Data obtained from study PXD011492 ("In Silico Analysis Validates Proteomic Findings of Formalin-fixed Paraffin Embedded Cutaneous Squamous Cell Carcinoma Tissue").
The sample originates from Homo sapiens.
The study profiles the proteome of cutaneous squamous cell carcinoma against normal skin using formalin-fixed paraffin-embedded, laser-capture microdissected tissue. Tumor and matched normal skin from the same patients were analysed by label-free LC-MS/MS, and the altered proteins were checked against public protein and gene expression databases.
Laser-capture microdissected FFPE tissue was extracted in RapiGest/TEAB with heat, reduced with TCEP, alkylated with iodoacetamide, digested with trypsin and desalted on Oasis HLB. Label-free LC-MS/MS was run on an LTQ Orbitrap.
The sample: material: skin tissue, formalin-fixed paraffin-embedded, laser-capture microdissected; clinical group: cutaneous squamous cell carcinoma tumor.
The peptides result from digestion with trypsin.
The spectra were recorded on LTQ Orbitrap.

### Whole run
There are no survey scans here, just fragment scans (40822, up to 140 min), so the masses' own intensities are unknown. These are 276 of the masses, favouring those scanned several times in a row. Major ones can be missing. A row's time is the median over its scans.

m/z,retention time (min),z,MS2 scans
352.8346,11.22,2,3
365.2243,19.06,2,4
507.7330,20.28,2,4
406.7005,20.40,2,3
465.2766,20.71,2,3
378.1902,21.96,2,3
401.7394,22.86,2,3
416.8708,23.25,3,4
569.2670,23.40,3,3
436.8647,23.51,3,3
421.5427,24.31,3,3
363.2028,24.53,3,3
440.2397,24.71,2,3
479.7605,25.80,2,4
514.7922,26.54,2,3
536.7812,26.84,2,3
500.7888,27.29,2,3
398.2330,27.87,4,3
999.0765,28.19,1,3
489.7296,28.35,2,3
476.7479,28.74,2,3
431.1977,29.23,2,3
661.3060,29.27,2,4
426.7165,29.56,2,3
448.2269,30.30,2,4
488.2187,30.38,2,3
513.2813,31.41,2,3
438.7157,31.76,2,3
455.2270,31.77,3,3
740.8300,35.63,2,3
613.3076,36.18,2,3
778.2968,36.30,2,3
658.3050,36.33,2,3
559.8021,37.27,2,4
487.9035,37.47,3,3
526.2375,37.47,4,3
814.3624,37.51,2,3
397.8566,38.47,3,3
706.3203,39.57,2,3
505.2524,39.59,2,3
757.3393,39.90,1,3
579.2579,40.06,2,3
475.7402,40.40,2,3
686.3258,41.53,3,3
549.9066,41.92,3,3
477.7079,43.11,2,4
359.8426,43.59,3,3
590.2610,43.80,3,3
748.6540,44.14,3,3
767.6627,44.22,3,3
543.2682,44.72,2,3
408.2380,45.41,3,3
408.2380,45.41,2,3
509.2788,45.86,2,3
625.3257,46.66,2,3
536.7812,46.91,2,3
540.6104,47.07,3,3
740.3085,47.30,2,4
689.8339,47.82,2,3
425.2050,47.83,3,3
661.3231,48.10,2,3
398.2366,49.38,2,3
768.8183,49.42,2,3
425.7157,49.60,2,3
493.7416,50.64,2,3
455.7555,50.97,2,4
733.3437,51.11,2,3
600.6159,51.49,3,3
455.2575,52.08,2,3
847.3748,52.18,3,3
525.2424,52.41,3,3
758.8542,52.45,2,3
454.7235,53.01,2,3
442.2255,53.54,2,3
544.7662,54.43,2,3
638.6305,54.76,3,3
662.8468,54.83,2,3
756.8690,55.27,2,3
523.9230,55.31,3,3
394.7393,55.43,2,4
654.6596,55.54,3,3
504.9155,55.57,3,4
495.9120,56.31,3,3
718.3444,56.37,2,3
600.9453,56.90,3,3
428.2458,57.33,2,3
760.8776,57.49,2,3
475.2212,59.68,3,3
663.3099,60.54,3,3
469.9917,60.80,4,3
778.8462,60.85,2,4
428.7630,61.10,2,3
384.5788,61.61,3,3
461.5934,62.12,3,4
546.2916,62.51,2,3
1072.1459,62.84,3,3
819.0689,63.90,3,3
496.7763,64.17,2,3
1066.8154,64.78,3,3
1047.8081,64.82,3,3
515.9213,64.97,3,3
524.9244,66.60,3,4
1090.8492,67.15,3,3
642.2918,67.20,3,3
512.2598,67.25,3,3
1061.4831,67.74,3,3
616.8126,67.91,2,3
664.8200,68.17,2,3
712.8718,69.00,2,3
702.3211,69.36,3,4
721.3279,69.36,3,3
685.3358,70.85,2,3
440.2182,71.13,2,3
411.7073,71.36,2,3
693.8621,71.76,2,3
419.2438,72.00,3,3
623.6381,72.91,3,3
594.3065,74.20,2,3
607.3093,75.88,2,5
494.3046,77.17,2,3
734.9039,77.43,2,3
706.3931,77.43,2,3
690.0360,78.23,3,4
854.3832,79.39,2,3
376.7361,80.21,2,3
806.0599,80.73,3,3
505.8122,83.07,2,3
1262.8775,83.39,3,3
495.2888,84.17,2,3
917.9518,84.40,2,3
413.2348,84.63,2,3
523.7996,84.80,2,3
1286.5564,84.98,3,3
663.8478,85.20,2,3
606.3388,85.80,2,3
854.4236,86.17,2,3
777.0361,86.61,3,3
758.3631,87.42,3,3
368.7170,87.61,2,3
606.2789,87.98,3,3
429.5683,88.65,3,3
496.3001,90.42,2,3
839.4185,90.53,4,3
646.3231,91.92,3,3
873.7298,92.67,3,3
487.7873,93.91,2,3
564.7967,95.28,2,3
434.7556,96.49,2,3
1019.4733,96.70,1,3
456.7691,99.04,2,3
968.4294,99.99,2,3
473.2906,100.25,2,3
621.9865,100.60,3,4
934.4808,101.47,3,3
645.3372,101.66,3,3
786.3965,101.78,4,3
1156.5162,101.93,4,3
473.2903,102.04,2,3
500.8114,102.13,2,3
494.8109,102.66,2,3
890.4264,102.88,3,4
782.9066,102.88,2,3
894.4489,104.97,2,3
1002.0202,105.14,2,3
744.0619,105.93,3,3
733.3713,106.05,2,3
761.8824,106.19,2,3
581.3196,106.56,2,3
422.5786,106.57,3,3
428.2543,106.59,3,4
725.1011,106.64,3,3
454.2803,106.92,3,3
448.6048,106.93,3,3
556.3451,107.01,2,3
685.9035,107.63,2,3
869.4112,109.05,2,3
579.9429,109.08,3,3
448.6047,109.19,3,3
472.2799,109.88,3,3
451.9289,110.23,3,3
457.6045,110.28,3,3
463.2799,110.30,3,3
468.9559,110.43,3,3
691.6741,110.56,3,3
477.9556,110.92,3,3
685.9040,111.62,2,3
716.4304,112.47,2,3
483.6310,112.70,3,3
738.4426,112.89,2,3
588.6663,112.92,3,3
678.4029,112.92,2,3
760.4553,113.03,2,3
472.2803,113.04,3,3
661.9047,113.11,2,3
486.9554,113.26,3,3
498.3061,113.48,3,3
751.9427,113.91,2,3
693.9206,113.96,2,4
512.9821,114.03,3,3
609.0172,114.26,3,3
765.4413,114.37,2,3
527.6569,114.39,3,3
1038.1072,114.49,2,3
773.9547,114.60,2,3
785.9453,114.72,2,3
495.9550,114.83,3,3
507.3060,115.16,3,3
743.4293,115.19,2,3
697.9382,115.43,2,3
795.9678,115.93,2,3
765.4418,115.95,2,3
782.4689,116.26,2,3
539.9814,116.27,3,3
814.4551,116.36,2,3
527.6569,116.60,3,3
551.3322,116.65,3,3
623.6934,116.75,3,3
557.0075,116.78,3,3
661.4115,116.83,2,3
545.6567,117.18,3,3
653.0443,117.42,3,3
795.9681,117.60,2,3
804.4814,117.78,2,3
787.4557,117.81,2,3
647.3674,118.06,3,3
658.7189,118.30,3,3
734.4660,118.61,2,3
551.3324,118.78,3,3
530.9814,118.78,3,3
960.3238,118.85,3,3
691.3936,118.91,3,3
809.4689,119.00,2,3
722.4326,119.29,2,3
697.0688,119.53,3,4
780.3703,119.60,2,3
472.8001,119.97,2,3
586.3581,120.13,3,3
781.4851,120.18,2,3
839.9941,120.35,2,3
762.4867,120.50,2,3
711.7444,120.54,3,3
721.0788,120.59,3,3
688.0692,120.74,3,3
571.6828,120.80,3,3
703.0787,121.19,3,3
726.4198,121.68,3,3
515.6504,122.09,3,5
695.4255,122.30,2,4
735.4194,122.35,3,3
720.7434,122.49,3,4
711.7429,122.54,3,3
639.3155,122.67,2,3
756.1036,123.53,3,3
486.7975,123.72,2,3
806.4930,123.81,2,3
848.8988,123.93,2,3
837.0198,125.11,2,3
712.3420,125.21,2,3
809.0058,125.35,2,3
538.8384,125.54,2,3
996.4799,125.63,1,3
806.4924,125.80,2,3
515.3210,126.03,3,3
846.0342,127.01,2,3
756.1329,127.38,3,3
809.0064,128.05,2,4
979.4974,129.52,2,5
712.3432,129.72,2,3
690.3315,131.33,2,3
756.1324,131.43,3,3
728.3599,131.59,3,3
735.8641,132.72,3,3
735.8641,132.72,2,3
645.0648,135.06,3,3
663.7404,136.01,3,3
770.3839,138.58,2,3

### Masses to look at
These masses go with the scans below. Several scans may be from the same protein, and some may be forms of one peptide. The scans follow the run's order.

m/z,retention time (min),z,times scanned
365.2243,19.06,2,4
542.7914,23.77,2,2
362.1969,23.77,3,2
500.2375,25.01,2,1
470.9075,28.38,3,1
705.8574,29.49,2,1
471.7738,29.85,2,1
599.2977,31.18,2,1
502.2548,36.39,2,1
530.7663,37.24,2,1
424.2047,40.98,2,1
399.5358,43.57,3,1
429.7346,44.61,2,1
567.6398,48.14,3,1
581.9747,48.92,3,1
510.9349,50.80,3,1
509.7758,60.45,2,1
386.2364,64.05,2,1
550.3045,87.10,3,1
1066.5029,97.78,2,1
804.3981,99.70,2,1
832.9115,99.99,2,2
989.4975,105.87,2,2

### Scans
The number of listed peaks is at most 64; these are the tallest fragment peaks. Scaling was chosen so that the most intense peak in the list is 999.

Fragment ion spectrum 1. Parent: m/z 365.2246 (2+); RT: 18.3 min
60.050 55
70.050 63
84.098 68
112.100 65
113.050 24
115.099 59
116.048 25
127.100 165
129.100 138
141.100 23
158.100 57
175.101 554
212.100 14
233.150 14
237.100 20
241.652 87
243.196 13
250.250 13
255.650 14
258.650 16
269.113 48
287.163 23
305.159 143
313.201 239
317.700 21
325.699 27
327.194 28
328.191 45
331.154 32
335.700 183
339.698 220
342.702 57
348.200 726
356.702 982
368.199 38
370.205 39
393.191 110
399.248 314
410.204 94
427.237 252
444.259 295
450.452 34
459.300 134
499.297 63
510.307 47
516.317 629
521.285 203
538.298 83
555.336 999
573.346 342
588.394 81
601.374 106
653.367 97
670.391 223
Possible identities:
1. RGGVGKR (0.98)
Source protein: Isoform 4 of Acyl-CoA-binding protein (DBI, P07108-4) (or a close relative)
Peak labels:
410.204  b5-NH3+
427.237  b5+
459.300  y4+
499.297  y5-NH3+
516.317  y5+
538.298  b6-NH3+
555.336  b6+
573.346  y6+

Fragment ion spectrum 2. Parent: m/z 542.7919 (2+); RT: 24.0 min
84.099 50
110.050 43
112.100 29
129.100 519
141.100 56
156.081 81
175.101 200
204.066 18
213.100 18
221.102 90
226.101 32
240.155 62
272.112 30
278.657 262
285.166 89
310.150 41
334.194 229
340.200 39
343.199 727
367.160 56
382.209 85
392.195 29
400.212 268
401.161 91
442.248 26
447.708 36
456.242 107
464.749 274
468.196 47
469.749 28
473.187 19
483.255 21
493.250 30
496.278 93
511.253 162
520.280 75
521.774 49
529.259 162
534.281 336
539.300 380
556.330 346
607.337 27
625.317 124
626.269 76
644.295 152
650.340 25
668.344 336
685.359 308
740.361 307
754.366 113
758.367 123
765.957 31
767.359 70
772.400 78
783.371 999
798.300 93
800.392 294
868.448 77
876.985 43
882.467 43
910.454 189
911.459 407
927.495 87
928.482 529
Possible identities:
1. [Carbamidomethyl]-VKDEPQRR (0.90)
Source protein: Non-histone chromosomal protein HMG-17 (HMGN2, P05204) (or a close relative)
Peak labels:
129.100  a1+
285.166  internal QR
382.209  b3-H2O+
392.195  y6-NH3++
400.212  b3+
442.248  y3-NH3+
456.242  y7-NH3++
464.749  y7++
511.253  b4-H2O+
529.259  b4+
534.281  precursor-NH3++
539.300  y4-NH3+
556.330  y4+
668.344  y5-NH3+
685.359  y5+
754.366  b6+
783.371  y6-NH3+
800.392  y6+
882.467  a7+
910.454  b7+
911.459  y7-NH3+
928.482  y7+

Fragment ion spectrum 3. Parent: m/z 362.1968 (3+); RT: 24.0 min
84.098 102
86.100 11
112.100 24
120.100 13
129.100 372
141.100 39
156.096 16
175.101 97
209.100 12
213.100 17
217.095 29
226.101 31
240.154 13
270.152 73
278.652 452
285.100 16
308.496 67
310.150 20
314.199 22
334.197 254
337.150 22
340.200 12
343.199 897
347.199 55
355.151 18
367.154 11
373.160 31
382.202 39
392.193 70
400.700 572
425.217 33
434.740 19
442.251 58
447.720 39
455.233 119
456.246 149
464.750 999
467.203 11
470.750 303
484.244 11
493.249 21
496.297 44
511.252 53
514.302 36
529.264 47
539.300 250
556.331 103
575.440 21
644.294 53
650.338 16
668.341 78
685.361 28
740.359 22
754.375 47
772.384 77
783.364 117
The same neutral mass as scan 2, in a different charge state and at about the same time. The peaks in common include scan 2's b4+, b6+, y4+, y5+ and y7++.
Possible identities:
1. [Carbamidomethyl]-VKDEPQRR (0.85)
Source protein: Non-histone chromosomal protein HMG-17 (HMGN2, P05204) (or a close relative)
Peak labels:
129.100  a1+
270.152  y4-NH3++
314.199  y2-NH3+
382.202  b3-H2O+
392.193  y6-NH3++
400.700  y6++
442.251  y3-NH3+
456.246  y7-NH3++
464.750  y7++
511.252  b4-H2O+
529.264  b4+
539.300  y4-NH3+
556.331  y4+
668.341  y5-NH3+
685.361  y5+
754.375  b6+
783.364  y6-NH3+

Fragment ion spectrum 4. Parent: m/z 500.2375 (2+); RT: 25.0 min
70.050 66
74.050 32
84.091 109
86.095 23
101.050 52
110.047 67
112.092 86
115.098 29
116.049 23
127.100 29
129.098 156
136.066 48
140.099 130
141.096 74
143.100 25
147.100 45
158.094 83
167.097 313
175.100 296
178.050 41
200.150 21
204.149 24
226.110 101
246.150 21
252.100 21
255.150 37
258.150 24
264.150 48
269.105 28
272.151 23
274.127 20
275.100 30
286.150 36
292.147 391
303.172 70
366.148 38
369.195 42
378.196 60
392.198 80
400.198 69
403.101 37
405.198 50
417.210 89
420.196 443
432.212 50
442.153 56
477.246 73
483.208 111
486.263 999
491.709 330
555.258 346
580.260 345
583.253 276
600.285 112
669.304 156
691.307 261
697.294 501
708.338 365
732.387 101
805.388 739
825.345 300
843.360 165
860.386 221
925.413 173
Possible identities:
1. [Carbamidomethyl]-HPQYNQR (0.65)
2. H[Carbamidomethyl]PQYNQR (0.25)
Too few site-determining ions to place the modification firmly.
Source protein: Cathepsin G (CTSG, P08311)
Peak labels (best match):
158.094  y1-NH3+
264.150  a2+
274.127  b2-H2O+
286.150  y2-NH3+
303.172  y2+
392.198  a3+
400.198  y3-NH3+
417.210  y3+
420.196  b3+
555.258  a4+
583.253  b4+
669.304  a5+
691.307  y5-NH3+
697.294  b5+
708.338  y5+
805.388  y6+
825.345  b6+

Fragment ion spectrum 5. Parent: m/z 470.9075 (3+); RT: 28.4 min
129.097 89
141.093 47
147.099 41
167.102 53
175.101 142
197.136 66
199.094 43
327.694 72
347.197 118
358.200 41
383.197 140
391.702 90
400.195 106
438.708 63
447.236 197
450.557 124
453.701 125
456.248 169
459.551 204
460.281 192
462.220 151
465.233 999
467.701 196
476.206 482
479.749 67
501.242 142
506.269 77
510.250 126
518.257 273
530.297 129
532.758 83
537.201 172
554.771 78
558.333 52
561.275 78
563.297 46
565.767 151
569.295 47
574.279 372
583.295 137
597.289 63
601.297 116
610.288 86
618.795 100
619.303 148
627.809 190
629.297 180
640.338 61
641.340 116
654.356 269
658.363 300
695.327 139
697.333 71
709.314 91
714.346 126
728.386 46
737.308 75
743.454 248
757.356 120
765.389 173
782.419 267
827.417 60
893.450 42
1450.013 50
Possible identities:
1. RENTQQH[Carbamidomethyl]ITAR (0.90)
Source protein: Cathepsin G (CTSG, P08311)
Peak labels:
327.694  y5++
347.197  y3+
383.197  y6-NH3++
400.195  b3+
447.236  y7-NH3++
460.281  y4+
465.233  precursor-NH3+++
467.701  b7-NH3++
501.242  b4+
506.269  y8++
532.758  b8++
554.771  y9-NH3++
563.297  y9++
574.279  b9-H2O++
583.295  b9++
610.288  b10-NH3++
619.303  y10-NH3++
627.809  y10++
629.297  b5+
654.356  y5+
757.356  b6+
765.389  y6-NH3+
782.419  y6+
893.450  y7-NH3+

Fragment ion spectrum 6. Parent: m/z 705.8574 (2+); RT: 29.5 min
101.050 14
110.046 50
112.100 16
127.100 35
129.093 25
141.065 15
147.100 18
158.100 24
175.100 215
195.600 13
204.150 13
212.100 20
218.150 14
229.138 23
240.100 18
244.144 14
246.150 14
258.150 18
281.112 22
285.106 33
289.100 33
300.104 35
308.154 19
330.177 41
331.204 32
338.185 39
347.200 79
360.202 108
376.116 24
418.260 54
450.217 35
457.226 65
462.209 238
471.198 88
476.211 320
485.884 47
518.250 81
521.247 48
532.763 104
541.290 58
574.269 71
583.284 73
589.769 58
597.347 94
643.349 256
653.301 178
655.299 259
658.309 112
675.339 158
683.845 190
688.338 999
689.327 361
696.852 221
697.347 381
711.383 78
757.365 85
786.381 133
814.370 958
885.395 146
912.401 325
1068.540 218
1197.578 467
Same neutral mass as scan 5, in a different charge state. A modification may sit on another residue here, which would move the fragments between the two sites. The peaks in common include scan 5's b8++, b9++ and y3+.
Possible identities:
1. [Carbamidomethyl]-RENTQQHITAR (0.90)
Source protein: Cathepsin G (CTSG, P08311)
Peak labels:
246.150  y2+
330.177  y3-NH3+
347.200  y3+
476.211  b7++
532.763  b8++
574.269  b9-H2O++
583.284  b9++
597.347  y5+
696.852  precursor-H2O++
697.347  precursor-NH3++
786.381  a6+
814.370  b6+
1068.540  y9+
1197.578  y10+

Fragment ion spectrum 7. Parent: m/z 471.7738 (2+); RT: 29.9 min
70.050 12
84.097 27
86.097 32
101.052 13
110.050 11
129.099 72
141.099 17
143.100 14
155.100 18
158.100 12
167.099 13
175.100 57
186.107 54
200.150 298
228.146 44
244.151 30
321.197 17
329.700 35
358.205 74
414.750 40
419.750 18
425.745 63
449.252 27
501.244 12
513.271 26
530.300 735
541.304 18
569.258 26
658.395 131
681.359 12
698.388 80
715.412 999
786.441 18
Possible identities: none found

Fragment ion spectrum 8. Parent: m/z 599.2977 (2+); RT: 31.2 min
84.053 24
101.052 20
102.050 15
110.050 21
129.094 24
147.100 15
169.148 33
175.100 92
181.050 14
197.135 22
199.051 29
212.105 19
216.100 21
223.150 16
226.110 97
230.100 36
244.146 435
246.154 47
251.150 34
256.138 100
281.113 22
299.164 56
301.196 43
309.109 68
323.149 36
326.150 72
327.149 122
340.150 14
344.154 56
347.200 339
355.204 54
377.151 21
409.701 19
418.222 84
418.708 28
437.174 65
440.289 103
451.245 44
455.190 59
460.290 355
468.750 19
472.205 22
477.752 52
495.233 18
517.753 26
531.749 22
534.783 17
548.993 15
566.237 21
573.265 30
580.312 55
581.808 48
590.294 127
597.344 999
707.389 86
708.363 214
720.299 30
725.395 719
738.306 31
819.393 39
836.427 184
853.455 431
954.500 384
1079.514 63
Relative to scan 6, this peptide measures about 213.12 Da lighter. Shared peaks include that scan's y2+, y3+ and y5+.
Possible identities:
1. ENTQQHITAR (0.99)
Source protein: Cathepsin G (CTSG, P08311)
Peak labels:
216.100  a2+
246.154  y2+
251.150  internal HI
344.154  internal NTQ
347.200  y3+
418.222  y7-H2O++
455.190  b4-H2O+
460.290  y4+
468.750  y8-H2O++
477.752  y8++
534.783  y9++
580.312  y5-NH3+
590.294  precursor-H2O++
597.344  y5+
707.389  y6-H2O+
708.363  y6-NH3+
720.299  b6-H2O+
725.395  y6+
738.306  b6+
836.427  y7-NH3+
853.455  y7+
954.500  y8+

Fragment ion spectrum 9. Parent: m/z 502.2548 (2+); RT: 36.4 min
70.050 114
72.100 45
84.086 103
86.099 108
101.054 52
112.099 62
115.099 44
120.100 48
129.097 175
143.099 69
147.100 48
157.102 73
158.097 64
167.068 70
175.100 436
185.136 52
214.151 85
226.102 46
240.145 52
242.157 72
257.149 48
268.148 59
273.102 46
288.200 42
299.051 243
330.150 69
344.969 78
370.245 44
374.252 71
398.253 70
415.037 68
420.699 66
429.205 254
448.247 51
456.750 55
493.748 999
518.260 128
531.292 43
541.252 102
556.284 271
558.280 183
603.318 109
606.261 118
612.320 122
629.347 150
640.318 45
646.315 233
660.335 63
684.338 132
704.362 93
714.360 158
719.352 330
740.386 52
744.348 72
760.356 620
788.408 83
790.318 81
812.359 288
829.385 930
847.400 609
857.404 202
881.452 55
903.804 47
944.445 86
Possible identities:
1. RQIC[Carbamidomethyl]VGDR (0.99)
Source protein: Cathepsin G (CTSG, P08311)
Peak labels:
86.099  imm L/I
398.253  b3+
429.205  y4-NH3+
493.748  precursor-NH3++
541.252  b4-NH3+
558.280  b4+
606.261  y5+
640.318  b5-NH3+
714.360  b6+
719.352  y6+
812.359  b7-NH3+
829.385  b7+
847.400  y7+

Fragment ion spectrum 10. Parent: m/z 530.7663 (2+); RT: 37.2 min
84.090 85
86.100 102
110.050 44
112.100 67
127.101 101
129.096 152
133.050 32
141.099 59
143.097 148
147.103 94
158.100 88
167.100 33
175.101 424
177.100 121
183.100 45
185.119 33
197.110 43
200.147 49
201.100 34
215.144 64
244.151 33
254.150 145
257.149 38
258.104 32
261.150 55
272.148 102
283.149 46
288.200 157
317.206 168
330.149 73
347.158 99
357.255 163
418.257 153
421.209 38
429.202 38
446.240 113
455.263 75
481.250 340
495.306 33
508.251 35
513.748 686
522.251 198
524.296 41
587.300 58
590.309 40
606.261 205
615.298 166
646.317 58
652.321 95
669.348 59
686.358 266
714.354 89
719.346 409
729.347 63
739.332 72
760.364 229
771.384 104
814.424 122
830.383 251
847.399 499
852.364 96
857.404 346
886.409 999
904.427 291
Relative to scan 9, the neutral mass is about 57.02 Da heavier. Recurring here: that scan's y5+, y6+ and y7+. Shifted by that mass: that scan's b4+ to 615.298, b6+ to 771.384, b7+ to 886.409.
Possible identities:
1. [Carbamidomethyl]-RQIC[Carbamidomethyl]VGDR (0.70)
Source protein: Cathepsin G (CTSG, P08311), if the peptide is right
Peak labels:
429.202  y4-NH3+
455.263  b3+
522.251  precursor-NH3++
587.300  a4+
606.261  y5+
615.298  b4+
714.354  b5+
719.346  y6+
771.384  b6+
830.383  y7-NH3+
847.399  y7+
886.409  b7+

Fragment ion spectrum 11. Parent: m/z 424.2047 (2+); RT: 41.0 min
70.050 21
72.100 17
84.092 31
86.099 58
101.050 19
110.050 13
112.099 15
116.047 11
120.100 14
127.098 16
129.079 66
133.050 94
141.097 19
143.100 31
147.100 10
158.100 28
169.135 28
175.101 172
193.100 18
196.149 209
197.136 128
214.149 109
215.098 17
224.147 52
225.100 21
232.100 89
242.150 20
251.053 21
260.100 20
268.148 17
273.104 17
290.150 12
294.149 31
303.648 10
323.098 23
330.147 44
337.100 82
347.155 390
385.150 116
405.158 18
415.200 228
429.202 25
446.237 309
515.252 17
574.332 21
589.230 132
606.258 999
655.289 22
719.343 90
Compared with scan 9, the neutral mass is about 156.10 Da lighter. Shared peaks include that scan's y5+ and y6+. Moved by the same mass: scan 9's b3+ to 242.150 (b2+ here).
Possible identities:
1. QIC[Carbamidomethyl]VGDR (0.85)
Source protein: Cathepsin G (CTSG, P08311)
Peak labels:
86.099  imm L/I
242.150  b2+
290.150  y2+
330.147  y3-NH3+
385.150  b3-NH3+
415.200  precursor-H2O++
429.202  y4-NH3+
446.237  y4+
589.230  y5-NH3+
606.258  y5+
655.289  b6-H2O+
719.343  y6+

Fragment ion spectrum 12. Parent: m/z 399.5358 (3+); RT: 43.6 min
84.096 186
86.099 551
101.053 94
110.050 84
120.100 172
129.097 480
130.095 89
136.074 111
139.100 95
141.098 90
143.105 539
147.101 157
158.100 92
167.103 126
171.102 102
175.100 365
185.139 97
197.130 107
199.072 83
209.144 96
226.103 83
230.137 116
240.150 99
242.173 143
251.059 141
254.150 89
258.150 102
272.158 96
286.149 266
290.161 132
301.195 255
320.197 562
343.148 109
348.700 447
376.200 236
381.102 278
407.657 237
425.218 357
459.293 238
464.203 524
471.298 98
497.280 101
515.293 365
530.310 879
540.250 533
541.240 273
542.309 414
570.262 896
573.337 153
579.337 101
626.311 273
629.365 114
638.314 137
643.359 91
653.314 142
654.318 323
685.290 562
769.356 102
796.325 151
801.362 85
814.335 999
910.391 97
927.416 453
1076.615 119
Possible identities:
1. LGVIEDH[Carbamidomethyl]SNR (0.40)
Source protein: Endoplasmin (HSP90B1, P14625) (or a close relative), if the peptide is right
Peak labels:
86.099  imm L/I
343.148  y5++
464.203  y7++
570.262  y4+
685.290  y5+
796.325  y6-H2O+
814.335  y6+
910.391  y7-NH3+
927.416  y7+

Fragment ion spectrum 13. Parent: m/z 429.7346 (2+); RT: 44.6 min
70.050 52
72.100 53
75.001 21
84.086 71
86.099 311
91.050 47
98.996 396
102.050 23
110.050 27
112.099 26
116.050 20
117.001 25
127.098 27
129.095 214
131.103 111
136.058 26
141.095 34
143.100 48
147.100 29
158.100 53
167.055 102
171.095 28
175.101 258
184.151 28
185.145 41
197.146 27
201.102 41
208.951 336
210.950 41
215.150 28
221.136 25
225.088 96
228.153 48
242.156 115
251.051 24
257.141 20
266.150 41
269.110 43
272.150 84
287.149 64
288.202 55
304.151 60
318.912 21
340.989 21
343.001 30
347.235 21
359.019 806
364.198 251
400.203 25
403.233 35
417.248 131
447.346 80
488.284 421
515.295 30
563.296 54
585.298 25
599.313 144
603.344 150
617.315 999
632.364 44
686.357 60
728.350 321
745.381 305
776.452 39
Possible identities:
1. LQEALER (0.65)
2. LQEAELR (0.05)
The evidence is split between these peptides.
Peak labels (best match):
86.099  imm L/I
417.248  y3+
488.284  y4+
599.313  y5-H2O+
617.315  y5+
728.350  y6-NH3+
745.381  y6+

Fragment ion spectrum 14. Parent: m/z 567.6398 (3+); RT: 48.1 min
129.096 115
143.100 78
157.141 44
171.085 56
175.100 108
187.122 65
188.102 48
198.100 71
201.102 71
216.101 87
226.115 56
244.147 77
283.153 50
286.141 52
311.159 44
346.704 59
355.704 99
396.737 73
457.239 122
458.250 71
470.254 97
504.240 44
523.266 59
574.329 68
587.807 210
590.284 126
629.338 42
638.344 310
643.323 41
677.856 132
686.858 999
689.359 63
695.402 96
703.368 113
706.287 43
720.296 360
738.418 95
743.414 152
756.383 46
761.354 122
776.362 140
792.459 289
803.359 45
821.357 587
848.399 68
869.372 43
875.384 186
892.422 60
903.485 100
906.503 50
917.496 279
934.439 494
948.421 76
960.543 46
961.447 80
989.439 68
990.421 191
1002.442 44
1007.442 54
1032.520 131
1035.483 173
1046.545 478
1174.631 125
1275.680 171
Possible identities:
1. NTLPTKETIEQEK[Methyl]R (0.75)
2. NTLPTKETIEQE[Methyl]KR (0.10)
Too few site-determining ions to place the modification firmly.
Source protein: Thymosin beta-10 (TMSB10, P63313)
Peak labels (best match):
188.102  a2+
216.101  b2+
458.250  y11+++
574.329  y4+
629.338  y10-H2O++
638.344  y10++
677.856  y11-H2O++
703.368  y5+
743.414  y12++
917.496  y7+
1046.545  y8+
1174.631  y9+
1275.680  y10+

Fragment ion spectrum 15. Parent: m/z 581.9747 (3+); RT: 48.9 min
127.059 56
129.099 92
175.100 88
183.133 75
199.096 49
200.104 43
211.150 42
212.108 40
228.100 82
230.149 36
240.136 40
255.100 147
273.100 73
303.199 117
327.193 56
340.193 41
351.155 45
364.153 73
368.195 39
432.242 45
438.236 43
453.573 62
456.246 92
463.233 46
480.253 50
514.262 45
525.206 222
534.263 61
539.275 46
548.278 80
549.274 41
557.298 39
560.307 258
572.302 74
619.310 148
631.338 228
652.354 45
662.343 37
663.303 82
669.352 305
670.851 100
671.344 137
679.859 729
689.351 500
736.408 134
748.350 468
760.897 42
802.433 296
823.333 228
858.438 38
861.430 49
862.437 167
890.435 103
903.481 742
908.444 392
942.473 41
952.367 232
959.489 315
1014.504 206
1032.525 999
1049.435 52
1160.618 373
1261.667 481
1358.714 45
Possible identities:
1. [Carbamidomethyl]-NTLPTKETIEQEKR (0.70)
Source protein: Thymosin beta-10 (TMSB10, P63313), if the peptide is right
Peak labels:
230.149  internal TK
368.195  b3-H2O+
463.233  b8-NH3++
560.307  y4+
572.302  y9-NH3++
631.338  y10++
670.851  y11-H2O++
671.344  y5-H2O+
679.859  y11++
689.351  y5+
736.408  y12++
802.433  y6+
903.481  y7+
942.473  b8+
1014.504  y8-H2O+
1032.525  y8+
1160.618  y9+
1261.667  y10+
1358.714  y11+

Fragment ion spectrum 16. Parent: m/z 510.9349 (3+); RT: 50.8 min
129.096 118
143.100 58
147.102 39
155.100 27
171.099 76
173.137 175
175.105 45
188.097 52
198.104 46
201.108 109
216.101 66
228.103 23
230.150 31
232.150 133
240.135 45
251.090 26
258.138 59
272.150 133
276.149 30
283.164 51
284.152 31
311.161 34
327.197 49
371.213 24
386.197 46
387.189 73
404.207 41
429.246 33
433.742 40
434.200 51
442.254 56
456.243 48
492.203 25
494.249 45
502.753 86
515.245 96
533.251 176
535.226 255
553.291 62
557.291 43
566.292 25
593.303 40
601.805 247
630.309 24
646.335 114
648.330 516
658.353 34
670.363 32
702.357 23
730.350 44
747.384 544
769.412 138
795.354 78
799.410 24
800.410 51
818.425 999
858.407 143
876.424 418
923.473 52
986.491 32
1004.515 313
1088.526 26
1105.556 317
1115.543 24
Possible identities:
1. NTLPTKETIEQEK (0.99)
Source protein: Thymosin beta-10 (TMSB10, P63313)
Peak labels:
216.101  b2+
230.150  internal TK
258.138  y2-H2O+
276.149  y2+
327.197  internal PTK
386.197  y3-H2O+
387.189  y3-NH3+
404.207  y3+
456.243  internal PTKE
494.249  y8-NH3++
502.753  y8++
515.245  y4-H2O+
533.251  y4+
553.291  y9++
557.291  internal PTKET
593.303  y10-NH3++
601.805  y10++
646.335  y5+
658.353  y11++
730.350  y6-NH3+
747.384  y6+
858.407  y7-H2O+
876.424  y7+
986.491  y8-H2O+
1004.515  y8+
1088.526  y9-NH3+
1105.556  y9+

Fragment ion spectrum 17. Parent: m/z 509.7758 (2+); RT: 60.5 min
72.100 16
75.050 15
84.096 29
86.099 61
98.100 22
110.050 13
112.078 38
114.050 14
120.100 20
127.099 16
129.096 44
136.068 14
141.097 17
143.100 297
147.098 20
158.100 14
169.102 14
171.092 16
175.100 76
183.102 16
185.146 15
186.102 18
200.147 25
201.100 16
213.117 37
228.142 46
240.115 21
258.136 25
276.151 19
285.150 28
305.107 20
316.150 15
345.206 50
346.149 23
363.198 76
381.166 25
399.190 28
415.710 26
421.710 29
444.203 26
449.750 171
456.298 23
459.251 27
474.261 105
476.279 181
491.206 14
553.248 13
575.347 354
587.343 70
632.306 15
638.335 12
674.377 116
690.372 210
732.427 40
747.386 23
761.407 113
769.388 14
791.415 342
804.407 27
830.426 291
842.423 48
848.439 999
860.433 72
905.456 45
Possible identities:
1. [Carbamidomethyl]-IGTDVLSTR (0.75)
Source protein: Mast cell carboxypeptidase A (CPA3, P15088), if the peptide is right
Peak labels:
316.150  internal TDV
363.198  y3+
444.203  b4+
459.251  y4-NH3+
476.279  y4+
575.347  y5+
690.372  y6+
791.415  y7+
830.426  y8-H2O+
848.439  y8+

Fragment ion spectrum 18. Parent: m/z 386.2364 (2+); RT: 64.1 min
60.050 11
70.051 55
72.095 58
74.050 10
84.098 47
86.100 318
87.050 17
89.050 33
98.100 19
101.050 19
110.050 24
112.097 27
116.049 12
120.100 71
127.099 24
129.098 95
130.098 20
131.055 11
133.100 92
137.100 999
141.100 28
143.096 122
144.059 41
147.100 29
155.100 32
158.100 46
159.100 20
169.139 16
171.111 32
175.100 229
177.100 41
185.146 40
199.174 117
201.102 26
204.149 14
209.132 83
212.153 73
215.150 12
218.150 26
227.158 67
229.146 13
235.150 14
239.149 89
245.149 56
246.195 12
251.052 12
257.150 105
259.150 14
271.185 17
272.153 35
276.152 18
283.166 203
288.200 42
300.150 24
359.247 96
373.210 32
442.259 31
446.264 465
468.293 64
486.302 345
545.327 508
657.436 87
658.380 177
Possible identities:
1. IIDAALR (0.30)
2. LGELALR (0.25)
The evidence is split between these peptides.
Source protein: Cytochrome c oxidase subunit 5A, mitochondrial (COX5A, P20674), if the peptide is right
Peak labels (best match):
288.200  y2+
359.247  y3+
658.380  y6+

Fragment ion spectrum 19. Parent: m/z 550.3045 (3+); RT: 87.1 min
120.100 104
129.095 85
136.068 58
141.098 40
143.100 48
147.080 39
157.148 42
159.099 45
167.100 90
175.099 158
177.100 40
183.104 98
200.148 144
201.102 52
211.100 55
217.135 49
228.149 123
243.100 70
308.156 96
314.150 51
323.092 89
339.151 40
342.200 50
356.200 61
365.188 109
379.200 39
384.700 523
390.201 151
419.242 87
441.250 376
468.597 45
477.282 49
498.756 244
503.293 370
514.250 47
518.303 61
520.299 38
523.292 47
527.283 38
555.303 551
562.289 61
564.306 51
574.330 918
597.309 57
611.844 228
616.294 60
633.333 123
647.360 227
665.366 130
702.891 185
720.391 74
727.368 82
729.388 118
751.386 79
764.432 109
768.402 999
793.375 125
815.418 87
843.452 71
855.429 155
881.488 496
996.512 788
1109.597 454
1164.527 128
Possible identities:
1. LNQALLDLH[Carbamidomethyl]ALGSAR (0.90)
Source protein: Ferritin light chain (FTL, P02792)
Peak labels:
167.100  y3++
342.200  internal LLD
384.700  y7++
390.201  y4+
441.250  y8++
498.756  y9++
503.293  y5+
523.292  b5-NH3+
555.303  y10++
574.330  y6+
611.844  y11++
647.360  y12++
702.891  y13-NH3++
729.388  b14-NH3++
751.386  b7-NH3+
768.402  y7+
881.488  y8+
996.512  y9+
1109.597  y10+

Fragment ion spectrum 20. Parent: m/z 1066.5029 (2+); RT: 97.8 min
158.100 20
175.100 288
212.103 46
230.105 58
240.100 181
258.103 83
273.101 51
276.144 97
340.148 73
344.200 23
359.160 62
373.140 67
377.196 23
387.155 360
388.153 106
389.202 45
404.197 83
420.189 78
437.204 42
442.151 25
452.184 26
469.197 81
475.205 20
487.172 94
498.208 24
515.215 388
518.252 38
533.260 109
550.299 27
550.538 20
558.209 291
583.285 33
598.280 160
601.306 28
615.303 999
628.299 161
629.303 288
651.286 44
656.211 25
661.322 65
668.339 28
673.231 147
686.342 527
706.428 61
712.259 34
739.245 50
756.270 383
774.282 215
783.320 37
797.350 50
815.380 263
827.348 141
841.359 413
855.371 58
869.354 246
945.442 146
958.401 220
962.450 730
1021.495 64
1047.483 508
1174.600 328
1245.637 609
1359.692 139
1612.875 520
Possible identities:
1. [Carbamidomethyl]-AEDNADTLALVFEAPNQEK (0.70)
Source protein: Proliferating cell nuclear antigen (PCNA, P12004), if the peptide is right
Peak labels:
212.103  internal PN
258.103  b2+
469.197  internal PNQE
487.172  b4+
518.252  y4+
558.209  b5+
598.280  y5-NH3+
615.303  y5+
656.211  b6-NH3+
673.231  b6+
686.342  y6+
756.270  b7-H2O+
774.282  b7+
815.380  y7+
869.354  b8-H2O+
958.401  b9+
962.450  y8+
1174.600  y10+
1245.637  y11+

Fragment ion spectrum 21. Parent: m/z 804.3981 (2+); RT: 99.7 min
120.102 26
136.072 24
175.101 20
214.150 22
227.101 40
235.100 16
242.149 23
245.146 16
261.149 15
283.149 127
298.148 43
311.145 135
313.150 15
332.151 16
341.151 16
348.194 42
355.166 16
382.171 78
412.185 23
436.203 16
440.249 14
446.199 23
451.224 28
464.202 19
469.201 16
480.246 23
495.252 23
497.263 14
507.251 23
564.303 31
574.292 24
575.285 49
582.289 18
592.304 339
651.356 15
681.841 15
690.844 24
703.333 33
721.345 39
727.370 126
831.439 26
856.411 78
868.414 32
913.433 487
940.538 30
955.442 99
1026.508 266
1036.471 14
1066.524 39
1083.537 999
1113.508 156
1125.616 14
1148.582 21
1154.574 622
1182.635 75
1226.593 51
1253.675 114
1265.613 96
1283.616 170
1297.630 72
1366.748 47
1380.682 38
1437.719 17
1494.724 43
Possible identities:
1. LGGPEAGLGEYLFER (0.99)
Source protein: Ferritin light chain (FTL, P02792)
Peak labels:
136.072  imm Y
227.101  internal PE
242.149  internal AGL
451.224  y3+
507.251  b6-H2O+
564.303  y4+
582.289  b7+
681.841  y12-H2O++
690.844  y12++
727.370  y5+
856.411  y6+
913.433  y7+
1026.508  y8+
1066.524  y9-NH3+
1083.537  y9+
1154.574  y10+
1265.613  y11-H2O+
1283.616  y11+
1380.682  y12+
1437.719  y13+
1494.724  y14+

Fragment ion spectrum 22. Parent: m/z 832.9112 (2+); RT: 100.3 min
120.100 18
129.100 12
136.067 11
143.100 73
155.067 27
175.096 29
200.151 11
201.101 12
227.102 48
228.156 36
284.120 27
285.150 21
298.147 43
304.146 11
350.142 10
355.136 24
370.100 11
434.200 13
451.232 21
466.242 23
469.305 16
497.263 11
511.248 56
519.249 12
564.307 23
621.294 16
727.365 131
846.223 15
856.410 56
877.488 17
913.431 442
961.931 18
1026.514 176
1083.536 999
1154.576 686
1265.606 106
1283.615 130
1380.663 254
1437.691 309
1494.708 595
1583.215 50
Possible identities: unassigned

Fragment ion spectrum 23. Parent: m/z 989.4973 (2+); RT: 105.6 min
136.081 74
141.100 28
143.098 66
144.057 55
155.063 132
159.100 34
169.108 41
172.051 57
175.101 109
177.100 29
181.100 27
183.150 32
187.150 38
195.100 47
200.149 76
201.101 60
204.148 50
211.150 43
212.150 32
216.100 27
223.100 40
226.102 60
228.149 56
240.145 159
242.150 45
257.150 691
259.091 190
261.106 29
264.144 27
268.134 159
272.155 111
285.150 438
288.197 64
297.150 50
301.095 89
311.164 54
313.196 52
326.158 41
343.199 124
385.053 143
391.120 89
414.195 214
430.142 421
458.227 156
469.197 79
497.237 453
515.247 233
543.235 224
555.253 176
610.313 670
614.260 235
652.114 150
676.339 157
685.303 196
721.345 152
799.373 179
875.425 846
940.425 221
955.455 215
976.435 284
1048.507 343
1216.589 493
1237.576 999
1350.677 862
Possible identities: no reliable match

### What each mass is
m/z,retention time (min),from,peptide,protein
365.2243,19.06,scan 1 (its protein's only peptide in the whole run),RGGVGKR,DBI (or a close relative) (rests on one peptide)
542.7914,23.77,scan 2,[Carbamidomethyl]-VKDEPQRR,HMGN2 (or a close relative)
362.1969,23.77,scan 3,[Carbamidomethyl]-VKDEPQRR,HMGN2 (or a close relative)
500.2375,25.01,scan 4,[Carbamidomethyl]-HPQYNQR (site uncertain),CTSG
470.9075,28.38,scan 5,RENTQQH[Carbamidomethyl]ITAR,CTSG
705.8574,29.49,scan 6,[Carbamidomethyl]-RENTQQHITAR,CTSG
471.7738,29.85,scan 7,not assigned,-
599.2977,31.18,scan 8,ENTQQHITAR,CTSG
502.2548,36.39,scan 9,RQIC[Carbamidomethyl]VGDR,CTSG
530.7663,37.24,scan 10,[Carbamidomethyl]-RQIC[Carbamidomethyl]VGDR (uncertain),"CTSG, if the peptide is right"
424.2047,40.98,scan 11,QIC[Carbamidomethyl]VGDR,CTSG
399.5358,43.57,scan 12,LGVIEDH[Carbamidomethyl]SNR (only a guess),"HSP90B1 (or a close relative), if the peptide is right"
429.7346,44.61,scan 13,LQEALER (uncertain),-
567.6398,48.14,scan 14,NTLPTKETIEQEK[Methyl]R (site uncertain),TMSB10
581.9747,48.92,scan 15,[Carbamidomethyl]-NTLPTKETIEQEKR (uncertain),"TMSB10, if the peptide is right"
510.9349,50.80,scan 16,NTLPTKETIEQEK,TMSB10
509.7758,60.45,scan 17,[Carbamidomethyl]-IGTDVLSTR (uncertain),"CPA3, if the peptide is right"
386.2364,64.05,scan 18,IIDAALR (only a guess),"COX5A, if the peptide is right"
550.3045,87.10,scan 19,LNQALLDLH[Carbamidomethyl]ALGSAR,FTL
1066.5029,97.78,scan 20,[Carbamidomethyl]-AEDNADTLALVFEAPNQEK (uncertain),"PCNA, if the peptide is right"
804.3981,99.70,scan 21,LGGPEAGLGEYLFER,FTL
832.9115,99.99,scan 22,not assigned,-
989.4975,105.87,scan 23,not assigned,-

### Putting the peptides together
- Scans 4, 5, 6, 8, 9 and 11: 5 peptides of Cathepsin G (CTSG, P08311). These scans cover residues 82-92, 97-103 and 183-190 of its 255 residues. Scan 10 may belong here too.
- Scans 14 and 16: 2 peptides of Thymosin beta-10 (TMSB10, P63313). These scans cover residues 27-40 of its 44 residues. Scan 15 may belong here too.
- Scans 19 and 21: 2 peptides of Ferritin light chain (FTL, P02792). These scans cover residues 107-121 and 155-169 of its 175 residues.